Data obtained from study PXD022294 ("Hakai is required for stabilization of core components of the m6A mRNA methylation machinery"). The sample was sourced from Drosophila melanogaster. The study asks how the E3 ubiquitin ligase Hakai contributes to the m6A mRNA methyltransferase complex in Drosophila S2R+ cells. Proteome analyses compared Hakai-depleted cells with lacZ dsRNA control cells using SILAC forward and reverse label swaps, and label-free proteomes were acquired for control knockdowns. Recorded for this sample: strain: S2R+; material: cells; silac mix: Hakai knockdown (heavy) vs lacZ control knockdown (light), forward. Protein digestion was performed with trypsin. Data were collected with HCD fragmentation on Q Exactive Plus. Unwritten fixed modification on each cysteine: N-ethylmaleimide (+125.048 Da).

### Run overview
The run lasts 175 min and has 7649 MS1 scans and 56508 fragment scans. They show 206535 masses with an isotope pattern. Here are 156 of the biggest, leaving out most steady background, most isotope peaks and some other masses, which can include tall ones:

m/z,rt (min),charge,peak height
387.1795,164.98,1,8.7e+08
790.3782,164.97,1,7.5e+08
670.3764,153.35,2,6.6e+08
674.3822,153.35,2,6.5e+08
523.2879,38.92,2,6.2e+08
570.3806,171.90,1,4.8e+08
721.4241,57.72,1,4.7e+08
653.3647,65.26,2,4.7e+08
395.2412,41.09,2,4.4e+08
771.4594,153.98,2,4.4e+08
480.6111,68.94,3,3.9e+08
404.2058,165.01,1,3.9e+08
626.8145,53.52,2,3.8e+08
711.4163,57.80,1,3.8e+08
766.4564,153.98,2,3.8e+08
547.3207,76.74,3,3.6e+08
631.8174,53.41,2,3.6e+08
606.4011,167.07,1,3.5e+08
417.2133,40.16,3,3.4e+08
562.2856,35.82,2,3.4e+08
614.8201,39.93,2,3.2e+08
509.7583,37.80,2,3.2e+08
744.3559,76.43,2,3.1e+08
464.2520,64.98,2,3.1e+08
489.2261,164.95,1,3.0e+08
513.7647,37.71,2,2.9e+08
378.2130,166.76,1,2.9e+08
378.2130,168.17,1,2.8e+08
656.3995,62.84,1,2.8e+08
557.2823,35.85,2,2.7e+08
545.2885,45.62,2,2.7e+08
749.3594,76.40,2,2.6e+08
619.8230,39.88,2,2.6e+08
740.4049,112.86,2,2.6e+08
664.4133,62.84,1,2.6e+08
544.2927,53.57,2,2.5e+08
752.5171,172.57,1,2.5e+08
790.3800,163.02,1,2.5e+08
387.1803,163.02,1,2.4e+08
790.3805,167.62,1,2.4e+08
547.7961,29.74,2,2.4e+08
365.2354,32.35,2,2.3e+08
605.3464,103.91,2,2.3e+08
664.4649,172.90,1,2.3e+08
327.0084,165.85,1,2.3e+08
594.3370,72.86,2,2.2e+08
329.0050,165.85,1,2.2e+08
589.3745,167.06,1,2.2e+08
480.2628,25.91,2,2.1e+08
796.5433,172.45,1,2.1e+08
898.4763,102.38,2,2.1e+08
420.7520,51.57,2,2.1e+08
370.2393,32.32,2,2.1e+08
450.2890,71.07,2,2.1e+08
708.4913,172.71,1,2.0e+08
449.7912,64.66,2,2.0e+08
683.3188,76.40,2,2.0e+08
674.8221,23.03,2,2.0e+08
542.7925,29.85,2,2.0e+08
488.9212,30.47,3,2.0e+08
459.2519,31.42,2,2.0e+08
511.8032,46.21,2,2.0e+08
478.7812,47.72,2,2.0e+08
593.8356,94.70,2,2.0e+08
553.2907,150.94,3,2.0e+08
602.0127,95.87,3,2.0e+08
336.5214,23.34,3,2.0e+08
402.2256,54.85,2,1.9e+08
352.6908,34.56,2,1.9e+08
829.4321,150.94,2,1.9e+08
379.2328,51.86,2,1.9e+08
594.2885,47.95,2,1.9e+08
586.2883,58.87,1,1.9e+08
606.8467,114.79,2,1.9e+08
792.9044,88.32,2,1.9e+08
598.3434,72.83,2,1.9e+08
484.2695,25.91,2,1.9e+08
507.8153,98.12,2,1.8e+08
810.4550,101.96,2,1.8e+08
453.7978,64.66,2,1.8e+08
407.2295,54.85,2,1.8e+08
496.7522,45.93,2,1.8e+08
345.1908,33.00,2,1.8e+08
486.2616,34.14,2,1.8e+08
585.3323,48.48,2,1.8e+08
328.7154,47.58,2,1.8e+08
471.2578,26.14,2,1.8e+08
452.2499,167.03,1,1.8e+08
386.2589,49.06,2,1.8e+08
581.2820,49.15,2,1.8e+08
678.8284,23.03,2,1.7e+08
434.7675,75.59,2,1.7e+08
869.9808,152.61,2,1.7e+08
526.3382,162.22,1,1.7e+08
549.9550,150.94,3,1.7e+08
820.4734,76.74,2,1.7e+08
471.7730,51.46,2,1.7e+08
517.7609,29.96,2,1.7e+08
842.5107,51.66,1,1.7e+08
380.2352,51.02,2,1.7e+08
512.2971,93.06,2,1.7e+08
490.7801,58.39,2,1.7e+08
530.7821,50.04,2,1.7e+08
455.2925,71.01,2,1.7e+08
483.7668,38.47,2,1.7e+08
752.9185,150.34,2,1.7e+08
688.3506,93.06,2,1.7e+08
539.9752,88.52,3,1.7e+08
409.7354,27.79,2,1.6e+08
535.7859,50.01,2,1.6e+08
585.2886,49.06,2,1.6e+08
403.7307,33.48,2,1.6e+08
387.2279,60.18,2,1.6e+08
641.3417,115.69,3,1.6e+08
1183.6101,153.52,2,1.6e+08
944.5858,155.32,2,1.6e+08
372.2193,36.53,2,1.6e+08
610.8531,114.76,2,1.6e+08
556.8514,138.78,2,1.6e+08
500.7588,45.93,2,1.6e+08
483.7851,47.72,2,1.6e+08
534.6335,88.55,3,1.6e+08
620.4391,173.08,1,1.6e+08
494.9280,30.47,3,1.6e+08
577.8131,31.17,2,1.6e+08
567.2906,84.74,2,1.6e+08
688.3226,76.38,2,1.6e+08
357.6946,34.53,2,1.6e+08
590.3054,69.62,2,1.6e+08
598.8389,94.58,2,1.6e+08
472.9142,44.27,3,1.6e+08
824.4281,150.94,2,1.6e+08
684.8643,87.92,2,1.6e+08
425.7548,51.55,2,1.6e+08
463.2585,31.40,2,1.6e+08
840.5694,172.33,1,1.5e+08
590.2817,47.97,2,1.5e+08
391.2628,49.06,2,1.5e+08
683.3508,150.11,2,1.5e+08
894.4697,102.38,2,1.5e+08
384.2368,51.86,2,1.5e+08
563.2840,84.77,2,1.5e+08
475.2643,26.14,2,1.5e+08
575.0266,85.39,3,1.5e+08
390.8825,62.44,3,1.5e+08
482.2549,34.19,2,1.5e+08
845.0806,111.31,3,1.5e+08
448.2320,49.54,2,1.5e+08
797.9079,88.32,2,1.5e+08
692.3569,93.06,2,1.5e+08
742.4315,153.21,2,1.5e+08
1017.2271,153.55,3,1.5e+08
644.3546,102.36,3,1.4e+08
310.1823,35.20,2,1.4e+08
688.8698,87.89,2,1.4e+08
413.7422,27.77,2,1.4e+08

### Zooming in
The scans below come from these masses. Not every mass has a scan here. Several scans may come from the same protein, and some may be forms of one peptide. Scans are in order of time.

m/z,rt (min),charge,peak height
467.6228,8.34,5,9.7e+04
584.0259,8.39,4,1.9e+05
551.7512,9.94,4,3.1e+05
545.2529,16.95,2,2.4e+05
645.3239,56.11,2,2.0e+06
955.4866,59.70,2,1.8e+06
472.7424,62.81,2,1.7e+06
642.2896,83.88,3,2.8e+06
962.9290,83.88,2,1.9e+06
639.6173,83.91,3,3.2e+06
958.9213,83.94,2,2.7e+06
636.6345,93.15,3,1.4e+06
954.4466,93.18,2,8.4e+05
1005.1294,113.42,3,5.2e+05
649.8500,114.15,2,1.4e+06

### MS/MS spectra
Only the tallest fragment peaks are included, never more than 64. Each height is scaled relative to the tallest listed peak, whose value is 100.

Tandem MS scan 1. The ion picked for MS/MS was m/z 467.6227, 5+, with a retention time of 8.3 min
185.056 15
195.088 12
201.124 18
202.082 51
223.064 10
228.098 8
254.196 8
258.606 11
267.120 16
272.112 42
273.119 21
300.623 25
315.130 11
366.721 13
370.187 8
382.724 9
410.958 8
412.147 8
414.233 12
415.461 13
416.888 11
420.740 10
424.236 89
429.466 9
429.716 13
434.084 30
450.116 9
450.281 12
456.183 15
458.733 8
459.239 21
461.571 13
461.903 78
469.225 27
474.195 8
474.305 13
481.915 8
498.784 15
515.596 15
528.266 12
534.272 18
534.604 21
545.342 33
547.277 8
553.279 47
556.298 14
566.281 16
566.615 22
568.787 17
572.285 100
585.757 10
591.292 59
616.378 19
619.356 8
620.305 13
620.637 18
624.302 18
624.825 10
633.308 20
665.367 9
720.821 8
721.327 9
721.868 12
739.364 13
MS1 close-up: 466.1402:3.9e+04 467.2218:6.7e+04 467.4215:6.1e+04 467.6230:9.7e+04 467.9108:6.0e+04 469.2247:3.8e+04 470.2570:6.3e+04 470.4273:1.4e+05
Explained peaks: 474.31 -> y5 | 545.34 -> y6 | 616.38 -> y7 | 420.74 -> y9++ | 498.78 -> y11++ | 556.30 -> y12++ | 624.83 -> y13++ | 416.89 -> y13+++ | 721.87 -> y15++ | 534.27 -> y17+++ | 553.28 -> y18+++ | 572.29 -> y19+++ | 591.29 -> y20+++ | 620.31 -> y21+++ | 202.08 -> b2 | 273.12 -> b3 | 474.20 -> b5 | 185.06 -> b2-NH3 | 456.18 -> b5-H2O | 534.60 -> y17+++ iso1 | 620.64 -> y21+++ iso1
Best hit: SNASNSGGGGTGHHDGVSHAAAAGKK with an M+2 precursor (98%)
From: Protein lingerer (lig, Q86S05)

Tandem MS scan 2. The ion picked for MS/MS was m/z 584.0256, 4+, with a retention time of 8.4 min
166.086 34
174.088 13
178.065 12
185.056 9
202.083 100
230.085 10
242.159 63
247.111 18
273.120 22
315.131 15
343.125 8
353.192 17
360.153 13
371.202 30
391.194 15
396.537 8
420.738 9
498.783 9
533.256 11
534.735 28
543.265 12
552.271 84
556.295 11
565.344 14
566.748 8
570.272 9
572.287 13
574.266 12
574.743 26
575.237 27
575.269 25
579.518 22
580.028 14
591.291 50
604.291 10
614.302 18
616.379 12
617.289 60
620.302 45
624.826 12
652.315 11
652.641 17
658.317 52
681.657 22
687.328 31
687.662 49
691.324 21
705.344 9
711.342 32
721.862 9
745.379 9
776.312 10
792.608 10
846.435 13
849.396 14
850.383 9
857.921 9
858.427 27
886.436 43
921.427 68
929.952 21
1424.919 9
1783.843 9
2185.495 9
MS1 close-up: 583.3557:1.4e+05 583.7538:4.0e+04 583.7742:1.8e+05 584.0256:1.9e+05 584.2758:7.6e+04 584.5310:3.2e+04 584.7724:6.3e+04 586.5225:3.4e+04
Explained peaks: 616.38 -> y7 | 420.74 -> y9++ | 498.78 -> y11++ | 556.30 -> y12++ | 371.20 -> y12+++ | 624.83 -> y13++ | 721.86 -> y15++ | 857.92 -> y19++ | 572.29 -> y19+++ | 886.44 -> y20++ | 591.29 -> y20+++ | 929.95 -> y21++ | 620.30 -> y21+++ | 658.32 -> y22+++ | 687.33 -> y23+++ | 202.08 -> b2 | 273.12 -> b3 | 360.15 -> b4 | 185.06 -> b2-NH3 | 343.13 -> b4-NH3 | 174.09 -> a2 | 579.52 -> p-NH3++++ | 687.66 -> y23+++ iso1 | 858.43 -> y19++ iso1
Best hit: SNASNSGGGGTGHHDGVSHAAAAGKK with an M+1 precursor (85%)
From: Protein lingerer (lig, Q86S05)

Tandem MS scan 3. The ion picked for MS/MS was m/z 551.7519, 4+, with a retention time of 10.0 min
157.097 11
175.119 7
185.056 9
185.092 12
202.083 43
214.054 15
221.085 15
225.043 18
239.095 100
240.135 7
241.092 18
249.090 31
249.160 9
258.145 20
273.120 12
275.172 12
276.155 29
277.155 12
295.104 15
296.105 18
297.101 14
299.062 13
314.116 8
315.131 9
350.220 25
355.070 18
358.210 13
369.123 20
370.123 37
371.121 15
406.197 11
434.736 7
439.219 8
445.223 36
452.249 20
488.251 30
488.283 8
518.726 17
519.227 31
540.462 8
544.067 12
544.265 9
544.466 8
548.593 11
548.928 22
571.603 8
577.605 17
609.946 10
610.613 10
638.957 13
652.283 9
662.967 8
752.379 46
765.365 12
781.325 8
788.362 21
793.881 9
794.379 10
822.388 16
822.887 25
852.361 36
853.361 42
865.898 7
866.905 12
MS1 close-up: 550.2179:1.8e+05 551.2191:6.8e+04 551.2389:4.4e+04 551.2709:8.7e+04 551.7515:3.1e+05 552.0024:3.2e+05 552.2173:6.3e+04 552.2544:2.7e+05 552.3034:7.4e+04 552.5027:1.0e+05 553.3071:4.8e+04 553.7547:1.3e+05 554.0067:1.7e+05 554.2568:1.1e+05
Explained peaks: 275.17 -> y3 | 488.28 -> y6 | 434.74 -> y10++ | 765.37 -> y17++ | 793.88 -> y18++ | 822.39 -> y19++ | 548.59 -> y19+++ | 865.90 -> y20++ | 577.61 -> y20+++ | 202.08 -> b2 | 273.12 -> b3 | 258.15 -> y3-NH3 | 185.06 -> b2-NH3 | 781.33 -> b18-H2O++ | 794.38 -> y18++ iso1 | 822.89 -> y19++ iso1
Best hit: SNASNSGGGGTGHHDGVSHAAAAGK (90%)
From: Protein lingerer (lig, Q86S05)

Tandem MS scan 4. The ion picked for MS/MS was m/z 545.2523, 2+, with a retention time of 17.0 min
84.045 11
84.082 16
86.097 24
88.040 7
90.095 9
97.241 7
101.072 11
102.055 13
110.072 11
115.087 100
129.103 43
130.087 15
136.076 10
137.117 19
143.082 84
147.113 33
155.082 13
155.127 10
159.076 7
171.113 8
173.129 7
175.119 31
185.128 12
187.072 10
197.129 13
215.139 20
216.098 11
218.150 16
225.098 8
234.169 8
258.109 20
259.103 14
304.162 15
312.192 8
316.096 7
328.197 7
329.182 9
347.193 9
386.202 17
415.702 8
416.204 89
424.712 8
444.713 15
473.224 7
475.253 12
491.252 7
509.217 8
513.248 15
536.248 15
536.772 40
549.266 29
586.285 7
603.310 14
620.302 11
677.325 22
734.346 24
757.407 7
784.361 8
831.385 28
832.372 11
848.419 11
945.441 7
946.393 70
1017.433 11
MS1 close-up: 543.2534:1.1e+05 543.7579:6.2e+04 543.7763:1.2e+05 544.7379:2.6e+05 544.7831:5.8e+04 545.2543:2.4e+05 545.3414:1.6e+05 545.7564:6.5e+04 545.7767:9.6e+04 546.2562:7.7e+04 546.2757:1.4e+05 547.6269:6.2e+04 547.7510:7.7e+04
Explained peaks: 185.13 -> y1 | 329.18 -> y3 | 386.20 -> y4 | 549.27 -> y5 | 620.30 -> y6 | 677.33 -> y7 | 734.35 -> y8 | 416.20 -> y9++ | 444.71 -> y10++ | 945.44 -> y11 | 473.22 -> y11++ | 259.10 -> b4 | 536.25 -> p-H2O++ | 136.08 -> Imm-Y
Best hit: GSGGPGGAYGSGR[Label:13C(6)15N(4)] (99%)
From: Protein lingerer (lig, Q86S05)

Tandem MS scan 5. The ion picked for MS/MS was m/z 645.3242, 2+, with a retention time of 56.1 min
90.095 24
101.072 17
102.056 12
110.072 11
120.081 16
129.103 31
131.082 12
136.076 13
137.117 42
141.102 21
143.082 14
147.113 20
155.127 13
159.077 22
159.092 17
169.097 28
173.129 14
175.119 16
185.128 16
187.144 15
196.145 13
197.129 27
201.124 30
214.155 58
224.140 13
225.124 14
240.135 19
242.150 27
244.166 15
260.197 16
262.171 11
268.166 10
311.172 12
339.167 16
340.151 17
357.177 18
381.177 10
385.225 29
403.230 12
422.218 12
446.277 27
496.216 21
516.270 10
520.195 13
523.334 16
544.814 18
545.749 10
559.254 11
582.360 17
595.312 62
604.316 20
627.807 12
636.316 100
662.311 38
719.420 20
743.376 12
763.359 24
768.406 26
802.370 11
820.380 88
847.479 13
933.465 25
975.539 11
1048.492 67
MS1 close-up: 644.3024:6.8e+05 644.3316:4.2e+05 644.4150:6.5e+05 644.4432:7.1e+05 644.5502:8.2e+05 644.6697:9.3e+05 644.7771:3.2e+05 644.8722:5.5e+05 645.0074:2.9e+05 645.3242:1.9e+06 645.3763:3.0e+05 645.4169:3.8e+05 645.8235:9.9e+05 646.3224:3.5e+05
Explained peaks: 175.12 -> y1 | 403.23 -> y3 | 662.31 -> y6 | 763.36 -> y7 | 820.38 -> y8 | 933.47 -> y9 | 1048.49 -> y10 | 242.15 -> b2 | 357.18 -> b3 | 802.37 -> y8-H2O | 224.14 -> b2-H2O | 225.12 -> b2-NH3 | 339.17 -> b3-H2O | 340.15 -> b3-NH3 | 101.07 -> a1 | 214.16 -> a2 | 636.32 -> p-H2O++ | 131.08 -> int(GT-CO) | 159.08 -> int(GT) | 102.06 -> Imm-E
Best hit: QIDLGTGSDVER (99%)
From: Uncharacterized protein, isoform A (Dmel\CG11883, A1Z8A7)

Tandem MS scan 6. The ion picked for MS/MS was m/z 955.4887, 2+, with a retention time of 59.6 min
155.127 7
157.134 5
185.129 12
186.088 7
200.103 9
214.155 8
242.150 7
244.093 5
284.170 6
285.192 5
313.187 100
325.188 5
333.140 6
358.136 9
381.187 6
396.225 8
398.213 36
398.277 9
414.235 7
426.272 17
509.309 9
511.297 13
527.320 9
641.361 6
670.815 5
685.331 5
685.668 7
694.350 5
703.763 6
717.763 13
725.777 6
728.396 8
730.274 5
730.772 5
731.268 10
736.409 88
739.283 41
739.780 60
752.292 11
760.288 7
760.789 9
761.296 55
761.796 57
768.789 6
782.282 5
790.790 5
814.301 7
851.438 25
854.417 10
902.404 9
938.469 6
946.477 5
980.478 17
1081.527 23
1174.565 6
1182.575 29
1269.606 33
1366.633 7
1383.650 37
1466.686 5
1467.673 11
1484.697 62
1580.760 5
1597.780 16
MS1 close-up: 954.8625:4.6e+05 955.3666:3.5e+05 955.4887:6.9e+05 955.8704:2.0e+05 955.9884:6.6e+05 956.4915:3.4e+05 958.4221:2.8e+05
Explained peaks: 155.13 -> y1 | 284.17 -> y2 | 398.21 -> y3 | 511.30 -> y4 | 736.41 -> y6 | 851.44 -> y7 | 980.48 -> y8 | 1081.53 -> y9 | 1182.58 -> y10 | 1269.61 -> y11 | 1383.65 -> y12 | 1484.70 -> y13 | 1597.78 -> y14 | 185.13 -> b2 | 313.19 -> b3 | 426.27 -> b4 | 527.32 -> b5 | 641.36 -> b6 | 728.40 -> b7 | 1174.57 -> b11 | 381.19 -> y3-NH3 | 1366.63 -> y12-NH3 | 1466.69 -> y13-H2O | 1467.67 -> y13-NH3 | 1580.76 -> y14-NH3 | 854.42 -> y15-H2O++ | 509.31 -> b5-H2O | 157.13 -> a2 | 285.19 -> a3 | 398.28 -> a4 | 946.48 -> p-H2O++ | 200.10 -> int(AQ) | 214.16 -> int(QI-CO) | 242.15 -> int(QI) | 244.09 -> int(NE) | 414.24 -> int(AQIT)
Best hit: IAQITNSTTEDPQINEK[Label:13C(6)15N(2)] (99%)
From: Protein lingerer (lig, Q86S05)

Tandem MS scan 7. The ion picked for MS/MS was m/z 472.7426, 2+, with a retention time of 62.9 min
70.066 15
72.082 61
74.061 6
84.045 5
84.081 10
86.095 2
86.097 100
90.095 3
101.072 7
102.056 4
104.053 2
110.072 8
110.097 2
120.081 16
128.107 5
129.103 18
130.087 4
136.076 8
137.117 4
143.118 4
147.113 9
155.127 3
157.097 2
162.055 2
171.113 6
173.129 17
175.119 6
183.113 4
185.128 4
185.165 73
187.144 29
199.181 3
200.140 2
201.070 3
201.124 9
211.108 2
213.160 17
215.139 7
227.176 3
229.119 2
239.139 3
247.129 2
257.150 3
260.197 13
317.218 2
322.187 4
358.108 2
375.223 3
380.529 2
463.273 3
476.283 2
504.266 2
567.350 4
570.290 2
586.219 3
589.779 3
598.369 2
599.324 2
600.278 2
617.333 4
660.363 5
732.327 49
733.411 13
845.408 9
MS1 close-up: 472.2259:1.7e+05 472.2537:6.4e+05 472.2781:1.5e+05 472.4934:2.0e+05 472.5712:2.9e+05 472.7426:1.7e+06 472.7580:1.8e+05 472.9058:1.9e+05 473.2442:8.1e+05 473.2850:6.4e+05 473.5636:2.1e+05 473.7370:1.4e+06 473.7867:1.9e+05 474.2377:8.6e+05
Explained peaks: 147.11 -> y1 | 260.20 -> y2 | 375.22 -> y3 | 504.27 -> y4 | 732.33 -> y5 | 845.41 -> y6 | 213.16 -> b2 | 129.10 -> y1-H2O | 130.09 -> y1-NH3 | 185.17 -> a2 | 201.12 -> int(DL-CO) | 229.12 -> int(DL) | 358.11 -> int(CE) | 586.22 -> int(ICED) | 72.08 -> Imm-V | 84.05 -> Imm-E-H2O | 84.08 -> Imm-K-NH3 | 86.10 -> Imm-L/I | 102.06 -> Imm-E
Best hit: VICEDLK (99%)
From: Protein nessun dorma (nesd, Q9VIP0)

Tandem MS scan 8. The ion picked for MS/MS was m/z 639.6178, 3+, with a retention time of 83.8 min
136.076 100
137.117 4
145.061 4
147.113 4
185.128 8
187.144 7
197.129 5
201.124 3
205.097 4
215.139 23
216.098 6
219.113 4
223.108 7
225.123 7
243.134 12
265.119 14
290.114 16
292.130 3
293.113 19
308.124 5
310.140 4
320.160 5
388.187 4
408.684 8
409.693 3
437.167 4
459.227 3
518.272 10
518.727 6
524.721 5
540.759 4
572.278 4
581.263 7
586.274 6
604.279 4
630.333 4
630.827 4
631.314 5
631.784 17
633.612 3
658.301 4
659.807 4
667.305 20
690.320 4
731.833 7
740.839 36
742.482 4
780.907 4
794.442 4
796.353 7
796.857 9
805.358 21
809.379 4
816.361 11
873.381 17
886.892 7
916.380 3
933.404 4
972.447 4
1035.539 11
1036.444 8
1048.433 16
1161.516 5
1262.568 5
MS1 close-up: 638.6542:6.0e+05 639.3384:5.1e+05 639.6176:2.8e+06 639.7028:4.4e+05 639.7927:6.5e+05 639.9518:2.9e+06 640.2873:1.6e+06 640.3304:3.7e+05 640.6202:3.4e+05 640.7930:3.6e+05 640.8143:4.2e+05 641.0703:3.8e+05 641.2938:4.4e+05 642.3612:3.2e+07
Explained peaks: 310.14 -> y3 | 690.32 -> y6 | 933.40 -> y8 | 1048.43 -> y9 | 524.72 -> y9++ | 1161.52 -> y10 | 581.26 -> y10++ | 1262.57 -> y11 | 631.78 -> y11++ | 667.31 -> y12++ | 740.84 -> y13++ | 886.89 -> y15++ | 145.06 -> b2 | 308.12 -> b3 | 437.17 -> b4 | 292.13 -> y3-H2O | 916.38 -> y8-NH3 | 658.30 -> y12-H2O++ | 731.83 -> y13-H2O++ | 796.35 -> y14-H2O++ | 290.11 -> b3-H2O | 633.61 -> p-H2O+++ | 187.14 -> int(TI-CO) | 197.13 -> int(TI-H2O) | 205.10 -> int(FG) | 215.14 -> int(TI) | 219.11 -> int(FA) | 265.12 -> int(YE-CO) | 293.11 -> int(YE) | 320.16 -> int(FAT) | 136.08 -> Imm-Y | 796.86 -> y14-H2O++ iso1
Best hit: GSYEFATIDQDKDHFGS (99%)
From: ATP-binding cassette sub-family D member 3 (Abcd3, Q9VWC8)

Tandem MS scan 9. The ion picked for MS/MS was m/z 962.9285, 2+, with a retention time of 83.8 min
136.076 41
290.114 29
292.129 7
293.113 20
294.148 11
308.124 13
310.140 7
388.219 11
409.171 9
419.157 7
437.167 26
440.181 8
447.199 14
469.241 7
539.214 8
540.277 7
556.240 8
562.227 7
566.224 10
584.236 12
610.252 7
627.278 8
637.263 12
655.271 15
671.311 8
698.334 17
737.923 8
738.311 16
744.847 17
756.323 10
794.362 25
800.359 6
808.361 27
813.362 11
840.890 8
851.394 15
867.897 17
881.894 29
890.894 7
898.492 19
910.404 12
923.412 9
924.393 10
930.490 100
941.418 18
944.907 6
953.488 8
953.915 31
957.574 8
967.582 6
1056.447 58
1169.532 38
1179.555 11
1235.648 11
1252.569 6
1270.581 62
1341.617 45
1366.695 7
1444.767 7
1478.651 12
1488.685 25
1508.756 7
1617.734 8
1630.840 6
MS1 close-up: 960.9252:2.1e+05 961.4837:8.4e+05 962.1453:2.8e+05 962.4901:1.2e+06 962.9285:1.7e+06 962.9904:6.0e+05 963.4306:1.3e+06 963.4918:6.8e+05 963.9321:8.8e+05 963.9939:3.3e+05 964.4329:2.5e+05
Relative to scan 8, the neutral mass is about 8.01 Da heavier. Shared peaks include scan 8's b3, b4 and y3. Shifted by that mass: scan 8's y6 to 698.33, y8 to 941.42, y9 to 1056.45, y10 to 1169.53, y11 to 1270.58.
Explained peaks: 310.14 -> y3 | 447.20 -> y4 | 562.23 -> y5 | 698.33 -> y6 | 813.36 -> y7 | 941.42 -> y8 | 1056.45 -> y9 | 1169.53 -> y10 | 1270.58 -> y11 | 1341.62 -> y12 | 671.31 -> y12++ | 1488.69 -> y13 | 744.85 -> y13++ | 1617.73 -> y14 | 890.89 -> y15++ | 308.12 -> b3 | 437.17 -> b4 | 584.24 -> b5 | 655.27 -> b6 | 756.32 -> b7 | 1478.65 -> b13 | 808.36 -> b14++ | 881.89 -> b15++ | 910.40 -> b16++ | 292.13 -> y3-H2O | 923.41 -> y8-H2O | 924.39 -> y8-NH3 | 1252.57 -> y11-H2O | 627.28 -> y11-NH3++ | 800.36 -> y14-H2O++ | 290.11 -> b3-H2O | 419.16 -> b4-H2O | 566.22 -> b5-H2O | 637.26 -> b6-H2O | 738.31 -> b7-H2O | 851.39 -> b8-H2O | 409.17 -> a4 | 556.24 -> a5 | 953.92 -> p-H2O++ | 293.11 -> int(YE) | 440.18 -> int(YEF) | 136.08 -> Imm-Y
Best hit: GSYEFATIDQDK[Label:13C(6)15N(2)]DHFGS (99%)
From: ATP-binding cassette sub-family D member 3 (Abcd3, Q9VWC8)

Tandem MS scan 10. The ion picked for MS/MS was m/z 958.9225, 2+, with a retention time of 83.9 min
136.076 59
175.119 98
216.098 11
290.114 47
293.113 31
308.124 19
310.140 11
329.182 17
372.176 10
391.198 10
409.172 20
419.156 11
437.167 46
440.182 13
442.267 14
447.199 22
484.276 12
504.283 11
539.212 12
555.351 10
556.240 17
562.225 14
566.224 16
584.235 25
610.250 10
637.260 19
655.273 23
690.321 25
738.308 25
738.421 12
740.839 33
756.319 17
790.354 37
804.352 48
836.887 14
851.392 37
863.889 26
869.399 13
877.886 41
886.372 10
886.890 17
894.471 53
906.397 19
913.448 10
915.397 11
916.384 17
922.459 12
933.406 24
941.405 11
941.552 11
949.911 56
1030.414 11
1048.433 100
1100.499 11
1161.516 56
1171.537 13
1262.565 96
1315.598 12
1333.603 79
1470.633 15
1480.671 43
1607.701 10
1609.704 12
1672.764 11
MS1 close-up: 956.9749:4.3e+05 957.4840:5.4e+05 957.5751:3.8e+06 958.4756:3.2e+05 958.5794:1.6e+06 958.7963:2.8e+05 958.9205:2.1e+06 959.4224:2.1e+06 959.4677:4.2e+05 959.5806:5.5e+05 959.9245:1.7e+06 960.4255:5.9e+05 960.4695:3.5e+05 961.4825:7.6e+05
The same neutral mass as scan 8, in a different charge state and at about the same time. Recurring here: scan 8's y3, y6, y8, y9, y10, y11, y13++ and y15++.
Explained peaks: 310.14 -> y3 | 447.20 -> y4 | 562.23 -> y5 | 690.32 -> y6 | 933.41 -> y8 | 1048.43 -> y9 | 1161.52 -> y10 | 1262.57 -> y11 | 1333.60 -> y12 | 1480.67 -> y13 | 740.84 -> y13++ | 1609.70 -> y14 | 886.89 -> y15++ | 308.12 -> b3 | 437.17 -> b4 | 584.24 -> b5 | 655.27 -> b6 | 756.32 -> b7 | 869.40 -> b8 | 1470.63 -> b13 | 1607.70 -> b14 | 804.35 -> b14++ | 877.89 -> b15++ | 906.40 -> b16++ | 915.40 -> y8-H2O | 916.38 -> y8-NH3 | 1030.41 -> y9-H2O | 1315.60 -> y12-H2O | 290.11 -> b3-H2O | 419.16 -> b4-H2O | 566.22 -> b5-H2O | 637.26 -> b6-H2O | 738.31 -> b7-H2O | 851.39 -> b8-H2O | 409.17 -> a4 | 556.24 -> a5 | 949.91 -> p-H2O++ | 293.11 -> int(YE) | 440.18 -> int(YEF) | 136.08 -> Imm-Y
Best hit: GSYEFATIDQDKDHFGS (99%)
From: ATP-binding cassette sub-family D member 3 (Abcd3, Q9VWC8)

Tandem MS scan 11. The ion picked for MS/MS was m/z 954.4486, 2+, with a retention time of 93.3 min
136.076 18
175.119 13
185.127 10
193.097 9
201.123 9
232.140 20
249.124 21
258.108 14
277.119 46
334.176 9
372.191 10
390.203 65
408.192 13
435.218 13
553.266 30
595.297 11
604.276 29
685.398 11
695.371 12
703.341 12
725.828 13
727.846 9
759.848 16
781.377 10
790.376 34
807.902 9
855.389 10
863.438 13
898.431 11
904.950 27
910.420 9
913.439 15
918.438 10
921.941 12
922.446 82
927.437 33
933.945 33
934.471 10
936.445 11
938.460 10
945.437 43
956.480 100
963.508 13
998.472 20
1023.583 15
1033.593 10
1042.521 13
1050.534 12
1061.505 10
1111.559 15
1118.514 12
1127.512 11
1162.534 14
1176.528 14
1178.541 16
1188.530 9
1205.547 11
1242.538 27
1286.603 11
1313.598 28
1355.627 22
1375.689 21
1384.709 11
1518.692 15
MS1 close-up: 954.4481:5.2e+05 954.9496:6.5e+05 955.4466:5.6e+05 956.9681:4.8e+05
Explained peaks: 175.12 -> y1 | 232.14 -> y2 | 898.43 -> y7 | 1061.51 -> y8 | 1176.53 -> y9 | 1313.60 -> y10 | 725.83 -> y11++ | 201.12 -> b2 | 595.30 -> b5 | 1286.60 -> b10 | 781.38 -> b12++ | 604.28 -> y5-H2O | 945.44 -> p-H2O++ | 136.08 -> Imm-Y
Best hit: SLWAHHDYYLQFDGR (99%)
From: ATP-binding cassette sub-family D member 3 (Abcd3, Q9VWC8)

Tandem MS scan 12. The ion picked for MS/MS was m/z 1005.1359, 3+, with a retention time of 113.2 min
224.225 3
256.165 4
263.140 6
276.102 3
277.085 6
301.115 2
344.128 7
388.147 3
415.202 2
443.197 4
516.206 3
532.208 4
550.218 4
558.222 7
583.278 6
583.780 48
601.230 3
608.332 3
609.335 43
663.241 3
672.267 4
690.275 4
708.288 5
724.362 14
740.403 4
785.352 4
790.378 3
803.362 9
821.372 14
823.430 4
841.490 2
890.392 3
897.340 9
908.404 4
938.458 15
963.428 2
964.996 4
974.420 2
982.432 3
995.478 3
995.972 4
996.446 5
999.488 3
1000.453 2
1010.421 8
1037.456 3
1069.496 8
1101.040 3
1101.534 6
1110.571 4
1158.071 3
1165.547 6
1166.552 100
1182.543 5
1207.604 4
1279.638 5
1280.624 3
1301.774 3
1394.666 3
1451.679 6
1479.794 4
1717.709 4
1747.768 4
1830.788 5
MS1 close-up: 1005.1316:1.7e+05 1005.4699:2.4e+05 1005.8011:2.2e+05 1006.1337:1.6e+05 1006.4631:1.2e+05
Explained peaks: none
Best hit: not identified

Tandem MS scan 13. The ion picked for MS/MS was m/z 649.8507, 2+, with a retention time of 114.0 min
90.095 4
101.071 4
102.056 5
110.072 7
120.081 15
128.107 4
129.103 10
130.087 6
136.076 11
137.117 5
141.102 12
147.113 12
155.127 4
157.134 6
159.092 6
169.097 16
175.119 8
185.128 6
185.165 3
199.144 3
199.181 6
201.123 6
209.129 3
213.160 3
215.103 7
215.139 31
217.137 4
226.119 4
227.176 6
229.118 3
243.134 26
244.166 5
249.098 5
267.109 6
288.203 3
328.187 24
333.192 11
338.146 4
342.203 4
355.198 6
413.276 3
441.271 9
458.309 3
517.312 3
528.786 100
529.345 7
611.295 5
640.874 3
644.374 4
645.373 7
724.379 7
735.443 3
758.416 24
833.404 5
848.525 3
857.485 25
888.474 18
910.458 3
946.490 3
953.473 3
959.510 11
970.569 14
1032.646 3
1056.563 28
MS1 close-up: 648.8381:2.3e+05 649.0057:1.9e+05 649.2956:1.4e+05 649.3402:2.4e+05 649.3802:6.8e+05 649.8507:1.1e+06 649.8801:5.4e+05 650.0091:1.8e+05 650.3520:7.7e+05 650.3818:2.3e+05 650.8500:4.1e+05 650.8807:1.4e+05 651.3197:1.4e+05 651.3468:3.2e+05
Explained peaks: 147.11 -> y1 | 333.19 -> y2 | 517.31 -> y4 | 645.37 -> y5 | 888.47 -> y7 | 959.51 -> y8 | 1056.56 -> y9 | 528.79 -> y9++ | 243.13 -> b2 | 129.10 -> y1-H2O | 130.09 -> y1-NH3 | 215.14 -> a2 | 141.10 -> int(PA-CO) | 157.13 -> int(AI-CO) | 169.10 -> int(PA) | 185.13 -> int(AI) | 226.12 -> int(PAG) | 611.30 -> int(PAGWQA) | 101.07 -> Imm-Q | 102.06 -> Imm-E | 159.09 -> Imm-W
Best hit: IEPAGWQAIWK (99%)
From: Protein nessun dorma (nesd, Q9VIP0)

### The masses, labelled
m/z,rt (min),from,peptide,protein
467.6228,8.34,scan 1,SNASNSGGGGTGHHDGVSHAAAAGKK with an M+2 precursor,lig
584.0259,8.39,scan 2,SNASNSGGGGTGHHDGVSHAAAAGKK with an M+1 precursor,lig
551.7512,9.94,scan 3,SNASNSGGGGTGHHDGVSHAAAAGK,lig
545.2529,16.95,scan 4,GSGGPGGAYGSGR[Label:13C(6)15N(4)],lig
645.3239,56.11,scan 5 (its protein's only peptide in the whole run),QIDLGTGSDVER,"Uncharacterized protein, isoform A (A1Z8A7) (rests on one peptide)"
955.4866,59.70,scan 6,IAQITNSTTEDPQINEK[Label:13C(6)15N(2)],lig
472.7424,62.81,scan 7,VICEDLK,nesd
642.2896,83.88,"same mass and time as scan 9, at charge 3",GSYEFATIDQDK[Label:13C(6)15N(2)]DHFGS,Abcd3
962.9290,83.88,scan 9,GSYEFATIDQDK[Label:13C(6)15N(2)]DHFGS,Abcd3
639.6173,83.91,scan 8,GSYEFATIDQDKDHFGS,Abcd3
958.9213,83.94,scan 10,GSYEFATIDQDKDHFGS,Abcd3
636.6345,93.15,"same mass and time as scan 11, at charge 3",SLWAHHDYYLQFDGR,Abcd3
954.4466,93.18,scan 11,SLWAHHDYYLQFDGR,Abcd3
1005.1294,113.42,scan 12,no label,-
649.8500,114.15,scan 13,IEPAGWQAIWK,nesd

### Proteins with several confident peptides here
- Scans 1, 2, 3, 4 and 6: 4 peptides of Protein lingerer (lig, Q86S05). These scans cover residues 22-47, 72-88 and 268-280 of its 1375 residues.
- Scans 7 and 13: 2 peptides of Protein nessun dorma (nesd, Q9VIP0). These scans cover residues 45-55 and 59-65 of its 602 residues.
- Scans 8, 9, 10 and 11: 2 peptides of ATP-binding cassette sub-family D member 3 (Abcd3, Q9VWC8). These scans cover residues 634-665 of its 665 residues.